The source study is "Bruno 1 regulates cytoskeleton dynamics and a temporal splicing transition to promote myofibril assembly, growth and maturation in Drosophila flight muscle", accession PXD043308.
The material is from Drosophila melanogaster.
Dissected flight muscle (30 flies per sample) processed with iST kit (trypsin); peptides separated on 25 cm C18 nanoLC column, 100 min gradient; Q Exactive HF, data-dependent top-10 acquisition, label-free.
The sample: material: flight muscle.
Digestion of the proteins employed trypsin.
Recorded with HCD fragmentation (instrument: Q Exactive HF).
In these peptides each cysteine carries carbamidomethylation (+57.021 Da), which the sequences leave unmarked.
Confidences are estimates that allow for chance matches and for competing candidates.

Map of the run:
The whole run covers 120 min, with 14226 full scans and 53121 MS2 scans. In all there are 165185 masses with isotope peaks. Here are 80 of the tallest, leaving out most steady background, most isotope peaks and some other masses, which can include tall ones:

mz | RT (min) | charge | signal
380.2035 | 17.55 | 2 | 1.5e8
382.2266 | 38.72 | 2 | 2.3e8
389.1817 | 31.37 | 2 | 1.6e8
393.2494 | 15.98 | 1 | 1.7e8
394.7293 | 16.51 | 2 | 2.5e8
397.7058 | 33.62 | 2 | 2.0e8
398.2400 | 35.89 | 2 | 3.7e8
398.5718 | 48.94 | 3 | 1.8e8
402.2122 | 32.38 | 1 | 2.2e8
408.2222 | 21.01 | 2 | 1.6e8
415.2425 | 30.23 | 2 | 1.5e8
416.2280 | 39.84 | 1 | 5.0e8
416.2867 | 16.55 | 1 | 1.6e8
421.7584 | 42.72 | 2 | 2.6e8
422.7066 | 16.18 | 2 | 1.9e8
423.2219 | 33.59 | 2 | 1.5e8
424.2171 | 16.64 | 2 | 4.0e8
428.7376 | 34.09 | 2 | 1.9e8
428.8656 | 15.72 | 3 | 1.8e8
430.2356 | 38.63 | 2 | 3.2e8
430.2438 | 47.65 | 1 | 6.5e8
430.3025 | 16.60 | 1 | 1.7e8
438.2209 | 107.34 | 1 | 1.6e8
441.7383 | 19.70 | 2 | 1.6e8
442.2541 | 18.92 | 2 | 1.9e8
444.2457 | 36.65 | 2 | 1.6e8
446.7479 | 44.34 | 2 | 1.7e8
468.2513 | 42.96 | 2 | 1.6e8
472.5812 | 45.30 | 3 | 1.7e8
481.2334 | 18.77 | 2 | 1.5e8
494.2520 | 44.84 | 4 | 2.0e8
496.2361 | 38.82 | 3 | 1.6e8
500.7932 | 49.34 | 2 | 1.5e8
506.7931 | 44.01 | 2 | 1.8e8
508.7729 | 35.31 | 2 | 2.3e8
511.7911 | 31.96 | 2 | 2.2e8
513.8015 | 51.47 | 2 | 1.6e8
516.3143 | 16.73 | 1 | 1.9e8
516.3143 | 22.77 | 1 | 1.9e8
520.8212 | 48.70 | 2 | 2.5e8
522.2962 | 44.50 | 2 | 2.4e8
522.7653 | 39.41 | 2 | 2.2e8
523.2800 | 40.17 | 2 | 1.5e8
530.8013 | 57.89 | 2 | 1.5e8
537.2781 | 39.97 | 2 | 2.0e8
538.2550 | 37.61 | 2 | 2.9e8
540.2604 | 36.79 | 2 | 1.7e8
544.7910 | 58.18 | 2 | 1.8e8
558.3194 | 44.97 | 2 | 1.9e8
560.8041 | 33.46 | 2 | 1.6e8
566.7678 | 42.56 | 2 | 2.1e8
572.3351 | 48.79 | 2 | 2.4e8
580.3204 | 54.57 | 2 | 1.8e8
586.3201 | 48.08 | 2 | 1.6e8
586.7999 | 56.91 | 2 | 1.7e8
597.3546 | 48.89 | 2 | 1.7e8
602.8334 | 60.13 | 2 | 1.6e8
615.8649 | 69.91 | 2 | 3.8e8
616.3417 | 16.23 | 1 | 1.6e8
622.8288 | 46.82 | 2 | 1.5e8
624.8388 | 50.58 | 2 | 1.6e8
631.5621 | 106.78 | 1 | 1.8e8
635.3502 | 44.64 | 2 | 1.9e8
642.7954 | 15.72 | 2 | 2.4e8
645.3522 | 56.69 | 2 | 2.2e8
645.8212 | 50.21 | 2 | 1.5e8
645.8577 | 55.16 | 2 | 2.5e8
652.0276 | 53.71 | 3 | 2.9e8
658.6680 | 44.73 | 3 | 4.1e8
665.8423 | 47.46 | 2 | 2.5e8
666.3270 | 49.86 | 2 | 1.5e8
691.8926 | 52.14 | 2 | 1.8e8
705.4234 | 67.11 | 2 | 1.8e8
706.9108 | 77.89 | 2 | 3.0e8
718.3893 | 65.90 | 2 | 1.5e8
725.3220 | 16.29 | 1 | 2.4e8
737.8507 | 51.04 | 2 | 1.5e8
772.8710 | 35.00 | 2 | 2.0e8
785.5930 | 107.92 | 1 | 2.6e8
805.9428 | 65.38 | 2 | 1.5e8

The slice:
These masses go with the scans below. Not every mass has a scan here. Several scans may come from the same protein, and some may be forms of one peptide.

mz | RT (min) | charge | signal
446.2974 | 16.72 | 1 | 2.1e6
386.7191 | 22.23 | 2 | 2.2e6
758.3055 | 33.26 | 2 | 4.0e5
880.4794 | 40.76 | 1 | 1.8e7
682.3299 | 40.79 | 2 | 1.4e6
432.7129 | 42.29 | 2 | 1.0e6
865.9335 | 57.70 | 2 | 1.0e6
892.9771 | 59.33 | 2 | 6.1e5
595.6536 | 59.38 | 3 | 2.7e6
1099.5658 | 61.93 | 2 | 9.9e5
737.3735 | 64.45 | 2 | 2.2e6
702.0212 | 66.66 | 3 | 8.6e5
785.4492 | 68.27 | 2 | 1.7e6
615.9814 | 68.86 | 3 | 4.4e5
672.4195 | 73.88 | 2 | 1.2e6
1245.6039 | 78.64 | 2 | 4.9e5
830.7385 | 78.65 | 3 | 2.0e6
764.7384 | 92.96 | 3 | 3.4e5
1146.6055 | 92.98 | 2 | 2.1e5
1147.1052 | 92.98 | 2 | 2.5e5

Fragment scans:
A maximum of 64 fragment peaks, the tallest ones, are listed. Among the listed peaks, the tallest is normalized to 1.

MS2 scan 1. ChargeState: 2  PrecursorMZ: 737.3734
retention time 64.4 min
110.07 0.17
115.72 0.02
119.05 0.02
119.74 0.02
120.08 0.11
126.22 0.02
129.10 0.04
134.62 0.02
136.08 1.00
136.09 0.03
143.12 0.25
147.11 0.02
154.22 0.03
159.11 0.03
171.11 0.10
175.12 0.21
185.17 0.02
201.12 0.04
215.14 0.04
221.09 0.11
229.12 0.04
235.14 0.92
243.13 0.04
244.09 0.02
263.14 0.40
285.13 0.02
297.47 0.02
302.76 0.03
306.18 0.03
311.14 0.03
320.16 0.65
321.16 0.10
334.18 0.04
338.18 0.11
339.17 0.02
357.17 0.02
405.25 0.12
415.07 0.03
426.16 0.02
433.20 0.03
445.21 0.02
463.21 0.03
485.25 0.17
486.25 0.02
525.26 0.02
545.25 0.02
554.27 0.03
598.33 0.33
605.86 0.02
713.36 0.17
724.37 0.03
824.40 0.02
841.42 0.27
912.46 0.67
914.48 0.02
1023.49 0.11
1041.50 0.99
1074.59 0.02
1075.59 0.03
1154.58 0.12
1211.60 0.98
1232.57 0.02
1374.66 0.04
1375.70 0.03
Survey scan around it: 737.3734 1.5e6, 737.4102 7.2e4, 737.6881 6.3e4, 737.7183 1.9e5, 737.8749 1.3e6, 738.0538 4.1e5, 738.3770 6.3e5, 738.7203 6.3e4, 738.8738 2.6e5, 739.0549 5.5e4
Top candidate: VYGIEAQDLFYR (confidence 0.99)
Fragment assignments: 136.08 imm Y, 1041.50 y8, 1211.60 y10, 235.14 a2, 912.46 y7, 320.16 b3, 263.14 b2, 598.33 y4, 841.42 y6, 143.12 internal GI-28, 175.12 y1, 713.36 y5, 485.25 y3, 1154.58 y9, 338.18 y2, 120.08 imm F, 221.09 internal YG, 1023.49 y8-18, 321.16 y2-17, 171.11 internal GI, 1374.66 y11, 229.12 internal DL, 243.13 internal IE, 334.18 internal YGI, 215.14 internal IE-28, 201.12 internal DL-28, 311.14 internal FY, 824.40 y6-17, 244.09 internal QD

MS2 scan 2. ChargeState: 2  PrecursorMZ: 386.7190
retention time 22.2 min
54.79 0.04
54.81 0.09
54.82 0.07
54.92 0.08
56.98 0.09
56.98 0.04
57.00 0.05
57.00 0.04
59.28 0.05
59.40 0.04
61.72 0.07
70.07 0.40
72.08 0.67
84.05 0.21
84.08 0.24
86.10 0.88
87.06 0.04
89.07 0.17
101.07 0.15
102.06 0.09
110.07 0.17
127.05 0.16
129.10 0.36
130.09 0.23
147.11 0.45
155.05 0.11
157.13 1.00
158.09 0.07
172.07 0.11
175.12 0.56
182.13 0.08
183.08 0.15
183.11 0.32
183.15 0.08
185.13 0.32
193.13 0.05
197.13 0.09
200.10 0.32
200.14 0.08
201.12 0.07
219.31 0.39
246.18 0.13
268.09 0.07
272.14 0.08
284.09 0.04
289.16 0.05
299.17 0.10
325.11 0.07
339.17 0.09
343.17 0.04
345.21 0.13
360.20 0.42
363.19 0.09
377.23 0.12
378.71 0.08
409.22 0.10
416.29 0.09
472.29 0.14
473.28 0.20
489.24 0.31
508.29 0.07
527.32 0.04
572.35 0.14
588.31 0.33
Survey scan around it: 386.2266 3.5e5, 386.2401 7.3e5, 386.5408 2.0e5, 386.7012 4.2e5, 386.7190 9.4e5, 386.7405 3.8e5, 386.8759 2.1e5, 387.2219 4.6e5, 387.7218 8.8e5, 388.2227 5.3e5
Top candidate: AIVEANR (confidence 0.98)
Fragment assignments: 157.13 a2, 86.10 imm L/I, 72.08 imm V, 175.12 y1, 360.20 y3, 588.31 y5, 185.13 b2, 489.24 y4, 84.05 imm E-18, 102.06 imm E, 272.14 y2-17, 158.09 y1-17, 289.16 y2, 343.17 y3-17, 87.06 imm N

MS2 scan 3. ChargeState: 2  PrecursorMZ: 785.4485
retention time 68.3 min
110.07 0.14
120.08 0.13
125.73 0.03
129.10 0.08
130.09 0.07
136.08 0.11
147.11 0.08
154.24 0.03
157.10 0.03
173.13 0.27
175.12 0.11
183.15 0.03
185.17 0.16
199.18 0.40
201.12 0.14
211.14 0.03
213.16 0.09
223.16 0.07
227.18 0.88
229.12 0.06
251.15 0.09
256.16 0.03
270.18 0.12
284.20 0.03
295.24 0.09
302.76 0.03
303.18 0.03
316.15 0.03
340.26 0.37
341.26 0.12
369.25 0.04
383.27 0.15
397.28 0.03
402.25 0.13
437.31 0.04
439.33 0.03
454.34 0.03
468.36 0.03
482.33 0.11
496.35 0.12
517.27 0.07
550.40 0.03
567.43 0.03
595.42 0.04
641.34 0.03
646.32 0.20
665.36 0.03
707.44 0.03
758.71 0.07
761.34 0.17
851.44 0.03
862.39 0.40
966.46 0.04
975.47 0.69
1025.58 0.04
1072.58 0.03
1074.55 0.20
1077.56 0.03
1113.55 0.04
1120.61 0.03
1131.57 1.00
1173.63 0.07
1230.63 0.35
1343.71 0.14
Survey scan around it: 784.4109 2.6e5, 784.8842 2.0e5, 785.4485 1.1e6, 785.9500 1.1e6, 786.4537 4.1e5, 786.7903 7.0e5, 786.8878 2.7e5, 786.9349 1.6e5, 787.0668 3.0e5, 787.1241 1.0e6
Top candidate: LLLVGVLTDEDVQR (confidence 0.99)
Fragment assignments: 1131.57 y10, 227.18 b2, 975.47 y8, 862.39 y7, 199.18 a2, 340.26 b3, 1230.63 y11, 646.32 y5, 1074.55 y9, 761.34 y6, 185.17 internal LV-28, 383.27 internal LLVG, 1343.71 y12, 402.25 y3, 270.18 internal LVG, 496.35 b5, 175.12 y1, 213.16 internal LV, 129.10 internal VG-28, 517.27 y4, 595.42 b6, 369.25 internal LVGV, 1113.55 y10-18, 303.18 y2, 468.36 a5, 256.16 internal VGV, 439.33 b4, 157.10 internal VG

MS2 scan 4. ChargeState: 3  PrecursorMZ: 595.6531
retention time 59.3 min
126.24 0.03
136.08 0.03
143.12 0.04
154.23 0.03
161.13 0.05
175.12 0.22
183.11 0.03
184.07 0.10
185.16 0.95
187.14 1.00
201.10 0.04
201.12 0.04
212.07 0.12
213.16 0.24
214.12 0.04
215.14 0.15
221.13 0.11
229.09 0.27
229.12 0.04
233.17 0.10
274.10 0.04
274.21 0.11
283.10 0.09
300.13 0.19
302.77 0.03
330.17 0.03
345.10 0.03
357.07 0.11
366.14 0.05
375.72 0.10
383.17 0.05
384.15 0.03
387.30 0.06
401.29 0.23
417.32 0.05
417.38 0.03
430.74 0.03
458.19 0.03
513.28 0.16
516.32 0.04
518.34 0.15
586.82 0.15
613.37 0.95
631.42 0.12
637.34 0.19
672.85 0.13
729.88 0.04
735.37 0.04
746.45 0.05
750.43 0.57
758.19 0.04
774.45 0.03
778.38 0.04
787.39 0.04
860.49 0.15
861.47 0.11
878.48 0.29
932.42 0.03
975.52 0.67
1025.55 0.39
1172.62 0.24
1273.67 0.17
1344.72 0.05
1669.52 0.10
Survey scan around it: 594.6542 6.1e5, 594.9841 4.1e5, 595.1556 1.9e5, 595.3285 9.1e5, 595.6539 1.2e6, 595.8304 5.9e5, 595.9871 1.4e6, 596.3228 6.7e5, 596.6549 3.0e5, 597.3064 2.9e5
Top candidate: LVNNATFFQHPDLIR (confidence 0.99)
Fragment assignments: 185.16 a2, 613.37 y5, 750.43 y6, 1025.55 y8, 878.48 y7, 229.09 internal NN, 1172.62 y9, 213.16 b2, 401.29 y3, 175.12 y1, 300.13 internal NNA, 637.34 y10^2+, 1273.67 y10, 513.28 y8^2+, 586.82 y9^2+, 672.85 y11^2+, 375.72 y6^2+, 1344.72 y11, 778.38 y13-17^2+, 729.88 y12^2+, 201.12 internal DL-28, 214.12 internal VN, 229.12 internal DL, 201.10 internal NN-28, 516.32 y4, 430.74 y7-18^2+

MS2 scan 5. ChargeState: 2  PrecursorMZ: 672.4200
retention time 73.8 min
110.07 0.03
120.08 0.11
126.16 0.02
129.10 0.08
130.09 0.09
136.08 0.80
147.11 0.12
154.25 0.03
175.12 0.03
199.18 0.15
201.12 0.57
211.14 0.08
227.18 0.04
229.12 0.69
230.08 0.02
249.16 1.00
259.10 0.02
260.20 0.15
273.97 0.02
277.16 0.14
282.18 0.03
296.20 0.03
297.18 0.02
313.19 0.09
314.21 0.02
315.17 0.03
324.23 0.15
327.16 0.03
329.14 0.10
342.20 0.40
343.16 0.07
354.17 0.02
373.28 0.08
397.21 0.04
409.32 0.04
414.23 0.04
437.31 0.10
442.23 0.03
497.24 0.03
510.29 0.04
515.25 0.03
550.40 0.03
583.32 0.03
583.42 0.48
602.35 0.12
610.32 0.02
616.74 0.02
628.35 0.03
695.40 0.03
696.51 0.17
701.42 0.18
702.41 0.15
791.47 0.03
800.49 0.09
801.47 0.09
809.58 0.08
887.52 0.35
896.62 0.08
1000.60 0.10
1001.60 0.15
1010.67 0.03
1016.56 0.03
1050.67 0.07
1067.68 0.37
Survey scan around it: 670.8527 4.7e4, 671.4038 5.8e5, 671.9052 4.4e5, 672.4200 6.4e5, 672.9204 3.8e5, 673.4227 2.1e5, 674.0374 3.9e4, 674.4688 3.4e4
Top candidate: YIGNSILPLLIK (confidence 0.99)
Fragment assignments: 249.16 a2, 136.08 imm Y, 201.12 internal SI, 583.42 y5, 1067.68 y10, 696.51 y6, 324.23 internal ILP, 260.20 y2, 199.18 internal IL-28, 277.16 b2, 147.11 y1, 437.31 internal ILPL, 130.09 y1-17, 211.14 internal LP, 129.10 y1-18, 896.62 y8, 373.28 y3, 809.58 y7, 1050.67 y10-17, 227.18 internal IL, 315.17 internal NSI, 296.20 internal SIL-18, 1010.67 y9, 314.21 internal SIL, 259.10 internal GNS
Probable co-eluting peptide: DLLISVVGGDIIK (2+), giving 229.12 b2, 342.20 b3, 602.35 y6, 701.42 y7, 800.49 y8, 887.52 y9

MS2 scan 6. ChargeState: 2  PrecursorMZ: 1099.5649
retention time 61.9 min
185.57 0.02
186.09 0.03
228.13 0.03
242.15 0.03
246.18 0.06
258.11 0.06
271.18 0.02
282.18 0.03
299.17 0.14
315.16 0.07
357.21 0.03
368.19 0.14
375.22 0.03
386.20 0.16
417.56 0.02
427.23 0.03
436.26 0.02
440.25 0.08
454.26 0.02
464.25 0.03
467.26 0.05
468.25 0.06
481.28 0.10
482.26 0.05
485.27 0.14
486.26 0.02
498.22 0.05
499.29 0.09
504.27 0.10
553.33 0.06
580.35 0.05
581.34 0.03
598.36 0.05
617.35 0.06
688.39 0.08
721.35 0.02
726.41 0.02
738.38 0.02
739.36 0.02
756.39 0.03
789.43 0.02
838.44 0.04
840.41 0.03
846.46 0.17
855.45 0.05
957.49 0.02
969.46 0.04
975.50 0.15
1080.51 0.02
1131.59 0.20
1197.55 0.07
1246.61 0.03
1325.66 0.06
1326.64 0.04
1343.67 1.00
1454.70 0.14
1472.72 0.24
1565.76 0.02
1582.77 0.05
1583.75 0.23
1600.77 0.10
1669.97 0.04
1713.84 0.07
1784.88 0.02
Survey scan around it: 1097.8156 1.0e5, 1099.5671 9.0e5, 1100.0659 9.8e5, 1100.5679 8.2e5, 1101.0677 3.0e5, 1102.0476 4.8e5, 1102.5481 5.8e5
Top candidate: VSLNALQEPDGVEGTAIEEVK (confidence 0.99)
Fragment assignments: 1343.67 y13, 1472.72 y14, 1583.75 y15-17, 1131.59 y11, 846.46 y8, 386.20 internal SLNA, 975.50 y9, 485.27 b5, 299.17 internal LNA, 1454.70 y14-18, 504.27 y4, 1600.77 y15, 688.39 y6, 315.16 internal SLN, 1713.84 y16, 617.35 y5, 468.25 b5-17, 246.18 y2, 1325.66 y13-18, 258.11 internal QE, 467.26 b5-18, 855.45 b8, 580.35 b6-18, 1582.77 y15-18, 498.22 internal PDGVE, 598.36 b6, 1326.64 y13-17, 838.44 b8-17, 427.23 internal NALQ, 581.34 b6-17, 228.13 internal LN, 282.18 b3-18, 242.15 internal LQ, 375.22 y3, 1246.61 y12, 357.21 y3-18, 186.09 internal NA, 486.26 y4-18, 1784.88 y17, 726.41 b7, 789.43 y7, 957.49 y9-18

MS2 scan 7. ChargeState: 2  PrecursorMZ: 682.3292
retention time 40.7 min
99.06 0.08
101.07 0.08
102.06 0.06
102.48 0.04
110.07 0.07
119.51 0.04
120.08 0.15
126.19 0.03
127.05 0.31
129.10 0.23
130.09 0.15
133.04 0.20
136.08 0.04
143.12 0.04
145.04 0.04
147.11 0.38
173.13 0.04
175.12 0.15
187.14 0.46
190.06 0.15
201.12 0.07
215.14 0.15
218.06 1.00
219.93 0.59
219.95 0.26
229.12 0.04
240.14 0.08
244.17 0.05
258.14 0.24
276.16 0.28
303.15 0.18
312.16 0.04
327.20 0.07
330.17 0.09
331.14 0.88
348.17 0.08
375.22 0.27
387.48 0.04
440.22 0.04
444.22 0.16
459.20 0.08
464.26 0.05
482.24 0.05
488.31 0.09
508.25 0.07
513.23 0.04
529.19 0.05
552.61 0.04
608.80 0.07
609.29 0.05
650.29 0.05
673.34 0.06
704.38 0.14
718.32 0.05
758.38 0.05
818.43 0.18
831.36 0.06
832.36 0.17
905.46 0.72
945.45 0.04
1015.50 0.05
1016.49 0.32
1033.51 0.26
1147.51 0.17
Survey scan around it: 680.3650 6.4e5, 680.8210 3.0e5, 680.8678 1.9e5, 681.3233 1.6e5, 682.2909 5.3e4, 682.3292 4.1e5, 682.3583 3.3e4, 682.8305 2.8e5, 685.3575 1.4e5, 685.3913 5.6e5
Top candidate: CGLQSNSELVEK (confidence 0.99)
Fragment assignments: 218.06 b2, 331.14 b3, 905.46 y8, 147.11 y1, 1016.49 y9-17, 276.16 y2, 375.22 y3, 1033.51 y9, 258.14 y2-18, 129.10 y1-18, 133.04 a1, 818.43 y7, 303.15 a3, 190.06 a2, 130.09 y1-17, 704.38 y6, 488.31 y4, 330.17 internal SEL, 101.07 imm Q, 459.20 b4, 201.12 internal VE-28, 508.25 y9-18^2+, 102.06 imm E, 1015.50 y9-18, 229.12 internal VE, 312.16 internal SEL-18

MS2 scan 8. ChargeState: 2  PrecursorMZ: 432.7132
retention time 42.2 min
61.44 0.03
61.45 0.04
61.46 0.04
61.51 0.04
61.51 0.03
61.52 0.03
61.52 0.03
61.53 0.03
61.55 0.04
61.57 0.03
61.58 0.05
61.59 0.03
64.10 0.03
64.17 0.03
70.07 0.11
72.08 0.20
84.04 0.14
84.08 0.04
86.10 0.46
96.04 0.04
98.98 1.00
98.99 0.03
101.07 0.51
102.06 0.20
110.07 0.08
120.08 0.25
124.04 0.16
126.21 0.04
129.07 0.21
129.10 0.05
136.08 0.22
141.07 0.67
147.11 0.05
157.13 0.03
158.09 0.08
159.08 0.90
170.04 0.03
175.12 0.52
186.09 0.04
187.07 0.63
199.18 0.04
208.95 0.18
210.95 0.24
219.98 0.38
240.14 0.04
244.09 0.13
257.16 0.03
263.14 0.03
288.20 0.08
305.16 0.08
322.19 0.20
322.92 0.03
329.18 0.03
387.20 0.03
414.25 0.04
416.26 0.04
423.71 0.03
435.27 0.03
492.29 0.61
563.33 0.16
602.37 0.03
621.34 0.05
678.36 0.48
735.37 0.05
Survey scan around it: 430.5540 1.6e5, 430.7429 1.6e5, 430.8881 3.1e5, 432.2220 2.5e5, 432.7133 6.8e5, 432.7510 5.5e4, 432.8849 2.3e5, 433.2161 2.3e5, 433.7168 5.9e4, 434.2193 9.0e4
Top candidate: GEGEGLFR (confidence 0.99)
Fragment assignments: 159.08 a2, 187.07 b2, 492.29 y4, 175.12 y1, 678.36 y6, 86.10 imm L/I, 120.08 imm F, 322.19 y2, 102.06 imm E, 84.04 imm E-18, 244.09 b3, 158.09 y1-17, 305.16 y2-17, 621.34 y5, 423.71 precursor-18^2+, 435.27 y3

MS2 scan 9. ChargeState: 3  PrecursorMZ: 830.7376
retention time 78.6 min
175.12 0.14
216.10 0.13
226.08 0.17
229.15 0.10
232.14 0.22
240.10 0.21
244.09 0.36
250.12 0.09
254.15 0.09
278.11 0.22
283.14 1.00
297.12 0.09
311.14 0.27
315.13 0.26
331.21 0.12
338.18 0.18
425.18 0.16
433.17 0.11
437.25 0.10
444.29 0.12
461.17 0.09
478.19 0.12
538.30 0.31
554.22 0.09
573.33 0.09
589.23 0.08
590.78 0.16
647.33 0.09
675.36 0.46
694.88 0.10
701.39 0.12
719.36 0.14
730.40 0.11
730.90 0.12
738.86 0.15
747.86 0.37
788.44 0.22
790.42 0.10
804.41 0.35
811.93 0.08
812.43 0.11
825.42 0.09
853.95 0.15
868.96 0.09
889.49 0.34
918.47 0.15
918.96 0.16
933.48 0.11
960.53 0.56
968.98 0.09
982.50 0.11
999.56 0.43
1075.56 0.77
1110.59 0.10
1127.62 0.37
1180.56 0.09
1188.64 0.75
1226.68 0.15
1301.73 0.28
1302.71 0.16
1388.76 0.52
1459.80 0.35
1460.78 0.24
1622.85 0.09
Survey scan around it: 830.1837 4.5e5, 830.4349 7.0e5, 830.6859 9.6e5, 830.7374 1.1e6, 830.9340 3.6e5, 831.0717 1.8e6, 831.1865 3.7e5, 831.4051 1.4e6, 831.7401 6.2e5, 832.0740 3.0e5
Top candidate: FYNEAENYASLLDATLHTVYR (confidence 0.99)
Fragment assignments: 283.14 a2, 1075.56 y9, 1188.64 y10, 960.53 y8, 1388.76 y12, 675.36 y5, 244.09 internal NE, 1459.80 y13, 889.49 y7, 538.30 y4, 1301.73 y11, 311.14 b2, 315.13 internal NEA, 788.44 y6, 278.11 internal YN, 338.18 y2, 226.08 internal NE-18, 425.18 b3, 175.12 y1, 216.10 internal NE-28, 730.90 y13^2+ iso1, 478.19 internal YNEA, 730.40 y13^2+, 812.43 y14^2+ iso1, 933.48 y16^2+, 694.88 y12^2+, 437.25 y3, 968.98 y17^2+, 1622.85 y14, 554.22 b4, 297.12 internal NEA-18, 868.96 y15^2+, 250.12 internal YN-28, 811.93 y14^2+

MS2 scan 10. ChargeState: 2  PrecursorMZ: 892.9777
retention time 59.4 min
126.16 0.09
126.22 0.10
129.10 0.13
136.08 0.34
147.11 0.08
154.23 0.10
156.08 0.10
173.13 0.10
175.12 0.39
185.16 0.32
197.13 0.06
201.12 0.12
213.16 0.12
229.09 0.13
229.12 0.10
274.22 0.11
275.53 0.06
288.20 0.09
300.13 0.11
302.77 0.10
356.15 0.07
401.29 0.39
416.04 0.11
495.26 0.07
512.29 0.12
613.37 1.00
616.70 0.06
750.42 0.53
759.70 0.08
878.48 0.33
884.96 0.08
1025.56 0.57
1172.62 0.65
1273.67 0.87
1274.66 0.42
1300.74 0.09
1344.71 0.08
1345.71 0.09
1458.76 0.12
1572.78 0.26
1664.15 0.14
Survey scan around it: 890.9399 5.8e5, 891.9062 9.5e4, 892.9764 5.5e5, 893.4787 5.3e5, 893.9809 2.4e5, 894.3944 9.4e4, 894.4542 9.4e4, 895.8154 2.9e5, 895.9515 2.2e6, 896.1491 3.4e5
Same neutral mass as scan 4, at another charge and at about the same time. Shared peaks include scan 4's y3, y5, y6, y7, y8, y9, y10 and y11.
Top candidate: LVNNATFFQHPDLIR (confidence 0.99)
Fragment assignments: 613.37 y5, 1273.67 y10, 1172.62 y9, 1025.56 y8, 750.42 y6, 401.29 y3, 175.12 y1, 878.48 y7, 185.16 a2, 1572.78 y13, 229.09 internal NN, 1458.76 y12, 213.16 b2, 201.12 internal DL-28, 512.29 b5, 300.13 internal NNA, 229.12 internal DL, 288.20 y2, 1345.71 y11 iso1, 1344.71 y11, 495.26 b5-17

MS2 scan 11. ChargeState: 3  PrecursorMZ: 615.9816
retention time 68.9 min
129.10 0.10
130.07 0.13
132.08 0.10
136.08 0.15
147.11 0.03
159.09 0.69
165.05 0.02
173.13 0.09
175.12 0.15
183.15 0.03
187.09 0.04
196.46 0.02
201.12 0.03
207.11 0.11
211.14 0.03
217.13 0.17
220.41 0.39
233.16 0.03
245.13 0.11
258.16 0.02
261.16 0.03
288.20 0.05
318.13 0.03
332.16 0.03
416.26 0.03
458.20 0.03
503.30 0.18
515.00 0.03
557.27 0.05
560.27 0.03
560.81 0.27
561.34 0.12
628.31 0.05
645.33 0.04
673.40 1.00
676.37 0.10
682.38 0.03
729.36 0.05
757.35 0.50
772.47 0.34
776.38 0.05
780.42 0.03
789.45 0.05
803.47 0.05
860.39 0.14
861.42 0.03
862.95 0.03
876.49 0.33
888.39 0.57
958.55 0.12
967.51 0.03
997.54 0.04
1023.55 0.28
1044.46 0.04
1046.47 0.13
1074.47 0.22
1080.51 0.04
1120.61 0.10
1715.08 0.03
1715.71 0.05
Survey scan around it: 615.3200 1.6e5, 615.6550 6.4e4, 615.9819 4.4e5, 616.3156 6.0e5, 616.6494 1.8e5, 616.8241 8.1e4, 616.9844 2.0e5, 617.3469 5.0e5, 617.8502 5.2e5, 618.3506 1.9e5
Top candidate: ARDDVAEMWVGLSQIR (confidence 0.99)
Fragment assignments: 673.40 y6, 159.09 imm W, 888.39 b8, 757.35 b7, 772.47 y7, 1074.47 b9, 503.30 y4, 175.12 y1, 860.39 a8, 1046.47 a9, 958.55 y8, 173.13 internal LS-28, 628.31 b6, 288.20 y2, 557.27 b5, 729.36 a7, 645.33 y11^2+, 201.12 internal LS, 458.20 b4, 416.26 y3, 318.13 internal MW

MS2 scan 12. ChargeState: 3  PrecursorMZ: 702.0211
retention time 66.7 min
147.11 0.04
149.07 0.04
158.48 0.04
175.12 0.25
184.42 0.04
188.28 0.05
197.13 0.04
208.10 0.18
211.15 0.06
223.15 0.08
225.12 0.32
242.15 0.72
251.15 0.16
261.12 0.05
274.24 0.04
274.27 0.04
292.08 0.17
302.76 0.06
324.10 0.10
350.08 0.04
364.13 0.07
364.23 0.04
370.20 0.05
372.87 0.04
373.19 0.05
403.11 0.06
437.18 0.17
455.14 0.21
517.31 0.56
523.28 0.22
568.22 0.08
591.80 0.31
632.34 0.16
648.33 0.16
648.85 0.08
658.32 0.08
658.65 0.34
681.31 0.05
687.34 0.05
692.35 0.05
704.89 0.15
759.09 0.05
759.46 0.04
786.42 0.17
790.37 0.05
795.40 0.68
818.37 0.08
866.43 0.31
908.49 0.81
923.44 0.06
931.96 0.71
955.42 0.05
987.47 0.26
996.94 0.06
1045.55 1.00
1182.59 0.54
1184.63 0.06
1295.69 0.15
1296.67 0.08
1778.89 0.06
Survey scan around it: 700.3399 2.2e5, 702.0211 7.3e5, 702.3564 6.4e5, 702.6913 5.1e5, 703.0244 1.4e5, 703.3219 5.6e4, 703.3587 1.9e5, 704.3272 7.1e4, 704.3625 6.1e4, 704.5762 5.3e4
Top candidate: LQMCYLLHHLYDTQLR (confidence 0.99)
Fragment assignments: 1045.55 y8, 908.49 y7, 242.15 b2, 931.96 y14^2+, 795.40 y6, 517.31 y4, 1182.59 y9, 225.12 b2-17, 866.43 y13^2+, 591.80 y9^2+, 987.47 y15-17^2+, 175.12 y1, 523.28 y8^2+, 455.14 internal MCY, 437.18 internal CYL, 786.42 y12^2+, 292.08 internal MC, 251.15 internal LH, 632.34 y5, 1295.69 y10, 704.89 y11^2+, 324.10 internal CY, 568.22 internal MCYL, 223.15 internal LH-28, 923.44 y14-17^2+, 373.19 b3, 364.23 internal LLH

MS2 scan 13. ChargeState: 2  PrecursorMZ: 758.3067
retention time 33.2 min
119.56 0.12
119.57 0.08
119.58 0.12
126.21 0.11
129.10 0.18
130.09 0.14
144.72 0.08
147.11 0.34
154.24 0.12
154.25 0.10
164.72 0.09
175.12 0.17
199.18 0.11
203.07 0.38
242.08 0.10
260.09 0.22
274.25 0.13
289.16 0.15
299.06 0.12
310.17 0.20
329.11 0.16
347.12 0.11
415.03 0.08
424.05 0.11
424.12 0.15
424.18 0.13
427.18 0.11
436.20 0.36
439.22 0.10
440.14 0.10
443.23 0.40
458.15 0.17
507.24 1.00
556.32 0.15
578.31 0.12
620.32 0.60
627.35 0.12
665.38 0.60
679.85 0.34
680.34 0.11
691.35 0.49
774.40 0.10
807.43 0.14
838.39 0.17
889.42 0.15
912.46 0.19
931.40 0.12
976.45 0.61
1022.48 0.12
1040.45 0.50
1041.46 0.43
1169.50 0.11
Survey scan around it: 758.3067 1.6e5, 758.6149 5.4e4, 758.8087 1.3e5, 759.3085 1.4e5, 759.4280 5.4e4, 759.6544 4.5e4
Top candidate: SDGSESDM[+15.9949]ALAM[+15.9949]NR (confidence 0.99)
Fragment assignments: 507.24 y4, 976.45 y9-64, 620.32 y5, 1040.45 y9, 691.35 y6, 443.23 y4-64, 203.07 b2, 436.20 y3, 260.09 b3, 458.15 b5-18, 838.39 y7, 175.12 y1, 329.11 b4-18, 289.16 y2, 889.42 y8-64, 556.32 y5-64, 1169.50 y10, 347.12 b4, 242.08 b3-18

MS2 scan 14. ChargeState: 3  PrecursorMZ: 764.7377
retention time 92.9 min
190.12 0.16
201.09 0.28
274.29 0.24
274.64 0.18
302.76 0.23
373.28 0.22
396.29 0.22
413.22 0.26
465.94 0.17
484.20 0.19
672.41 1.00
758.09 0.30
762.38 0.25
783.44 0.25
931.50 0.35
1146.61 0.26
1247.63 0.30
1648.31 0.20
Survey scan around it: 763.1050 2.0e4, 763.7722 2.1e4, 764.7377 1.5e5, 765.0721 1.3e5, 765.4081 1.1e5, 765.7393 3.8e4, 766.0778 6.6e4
Top candidate: EAVSDFLVALTSQMQPAMLLK (confidence 0.90)
Fragment assignments: 672.41 y6, 931.50 y8, 1247.63 y11, 201.09 b2, 1146.61 b11, 413.22 internal PAML, 783.44 y7-17, 762.38 b7, 373.28 y3, 484.20 b5-18

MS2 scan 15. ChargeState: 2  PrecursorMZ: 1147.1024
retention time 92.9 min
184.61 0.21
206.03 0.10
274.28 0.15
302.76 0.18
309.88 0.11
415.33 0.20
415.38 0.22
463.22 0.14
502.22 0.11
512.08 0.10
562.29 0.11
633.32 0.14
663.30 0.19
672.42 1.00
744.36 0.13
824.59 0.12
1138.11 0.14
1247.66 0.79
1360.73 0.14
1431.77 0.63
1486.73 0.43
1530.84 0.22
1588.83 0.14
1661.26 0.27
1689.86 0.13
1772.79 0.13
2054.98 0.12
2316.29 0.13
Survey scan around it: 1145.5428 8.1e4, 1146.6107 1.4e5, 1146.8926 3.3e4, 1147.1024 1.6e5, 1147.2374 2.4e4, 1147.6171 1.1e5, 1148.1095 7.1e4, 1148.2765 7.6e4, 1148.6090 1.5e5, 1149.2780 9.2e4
Top candidate: EAVSDFLVALTSQMQPAMLLK at M+1 (confidence 0.90)
Fragment assignments: 672.42 y6, 1247.66 y11, 1431.77 y13, 1530.84 y14, 1138.11 precursor-17^2+, 1360.73 y12, 744.36 b7-18, 502.22 b5

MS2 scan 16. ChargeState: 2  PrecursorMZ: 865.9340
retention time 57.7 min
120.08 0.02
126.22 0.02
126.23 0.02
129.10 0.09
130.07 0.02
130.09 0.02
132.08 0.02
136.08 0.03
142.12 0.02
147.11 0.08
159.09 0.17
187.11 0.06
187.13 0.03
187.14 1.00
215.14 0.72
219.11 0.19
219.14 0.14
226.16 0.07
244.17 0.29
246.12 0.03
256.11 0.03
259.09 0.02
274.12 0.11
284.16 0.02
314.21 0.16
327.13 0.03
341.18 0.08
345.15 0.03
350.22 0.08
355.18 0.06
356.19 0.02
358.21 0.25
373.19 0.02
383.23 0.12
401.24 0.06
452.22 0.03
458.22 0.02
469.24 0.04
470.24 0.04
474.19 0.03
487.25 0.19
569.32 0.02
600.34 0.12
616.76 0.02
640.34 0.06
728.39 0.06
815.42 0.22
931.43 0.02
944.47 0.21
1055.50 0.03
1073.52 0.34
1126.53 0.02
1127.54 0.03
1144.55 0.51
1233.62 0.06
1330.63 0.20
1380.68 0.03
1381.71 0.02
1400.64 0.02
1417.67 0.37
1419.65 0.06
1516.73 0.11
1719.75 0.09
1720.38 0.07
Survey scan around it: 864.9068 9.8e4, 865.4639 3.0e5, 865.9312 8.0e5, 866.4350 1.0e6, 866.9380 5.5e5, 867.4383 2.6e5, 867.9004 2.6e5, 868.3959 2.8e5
Top candidate: TIVSWAEESQIENPK (confidence 0.99)
Fragment assignments: 187.14 a2, 215.14 b2, 1144.55 y10, 1417.67 y12, 1073.52 y9, 244.17 y2, 358.21 y3, 815.42 y7, 944.47 y8, 1330.63 y11, 487.25 y4, 159.09 imm W, 314.21 b3, 383.23 b4-18, 600.34 y5, 274.12 internal SW, 1516.73 y13, 129.10 y1-18, 147.11 y1, 341.18 y3-17, 226.16 y2-18, 401.24 b4, 355.18 internal VSW-18, 187.11 internal VS, 728.39 y6, 640.34 b6-18, 469.24 y4-18, 246.12 internal SW-28, 256.11 internal SW-18, 1055.50 y9-18, 373.19 internal VSW, 130.09 y1-17, 1126.53 y10-18, 458.22 internal ESQI, 1400.64 y12-17, 259.09 internal EE

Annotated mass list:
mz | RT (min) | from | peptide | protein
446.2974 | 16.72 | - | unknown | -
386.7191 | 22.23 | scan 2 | AIVEANR | RyR
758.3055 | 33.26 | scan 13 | SDGSESDM[+15.9949]ALAM[+15.9949]NR | RyR
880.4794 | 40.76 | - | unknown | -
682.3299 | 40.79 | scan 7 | CGLQSNSELVEK | RyR
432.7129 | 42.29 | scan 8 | GEGEGLFR | RyR
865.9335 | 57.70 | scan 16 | TIVSWAEESQIENPK | RyR
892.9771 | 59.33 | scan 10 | LVNNATFFQHPDLIR | RyR
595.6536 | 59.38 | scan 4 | LVNNATFFQHPDLIR | RyR
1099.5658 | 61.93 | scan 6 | VSLNALQEPDGVEGTAIEEVK | RyR
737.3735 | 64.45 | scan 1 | VYGIEAQDLFYR | RyR
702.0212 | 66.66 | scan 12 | LQMCYLLHHLYDTQLR | RyR
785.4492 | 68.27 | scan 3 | LLLVGVLTDEDVQR | RyR
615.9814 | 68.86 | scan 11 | ARDDVAEMWVGLSQIR | RyR
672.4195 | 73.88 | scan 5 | YIGNSILPLLIK | RyR
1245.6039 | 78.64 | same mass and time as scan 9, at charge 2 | FYNEAENYASLLDATLHTVYR | RyR
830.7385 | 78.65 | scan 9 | FYNEAENYASLLDATLHTVYR | RyR
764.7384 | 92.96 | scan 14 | EAVSDFLVALTSQMQPAMLLK | RyR
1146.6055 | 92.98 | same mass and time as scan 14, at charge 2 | EAVSDFLVALTSQMQPAMLLK | RyR
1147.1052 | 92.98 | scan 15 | EAVSDFLVALTSQMQPAMLLK at M+1 | RyR

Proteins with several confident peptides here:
- Scans 1, 2, 3, 4, 5, 6, 7, 8, 9, 10, 11, 12, 13, 14, 15 and 16: 14 peptides of Ryanodine receptor (RyR, Q24498). These scans cover residues 1949-1962, 1999-2014, 2105-2125, 2168-2182, 2215-2230, 2252-2266, 2393-2404, 2458-2472, 2603-2614, 2633-2658, 2662-2682 and 2695-2715 of its 5127 residues.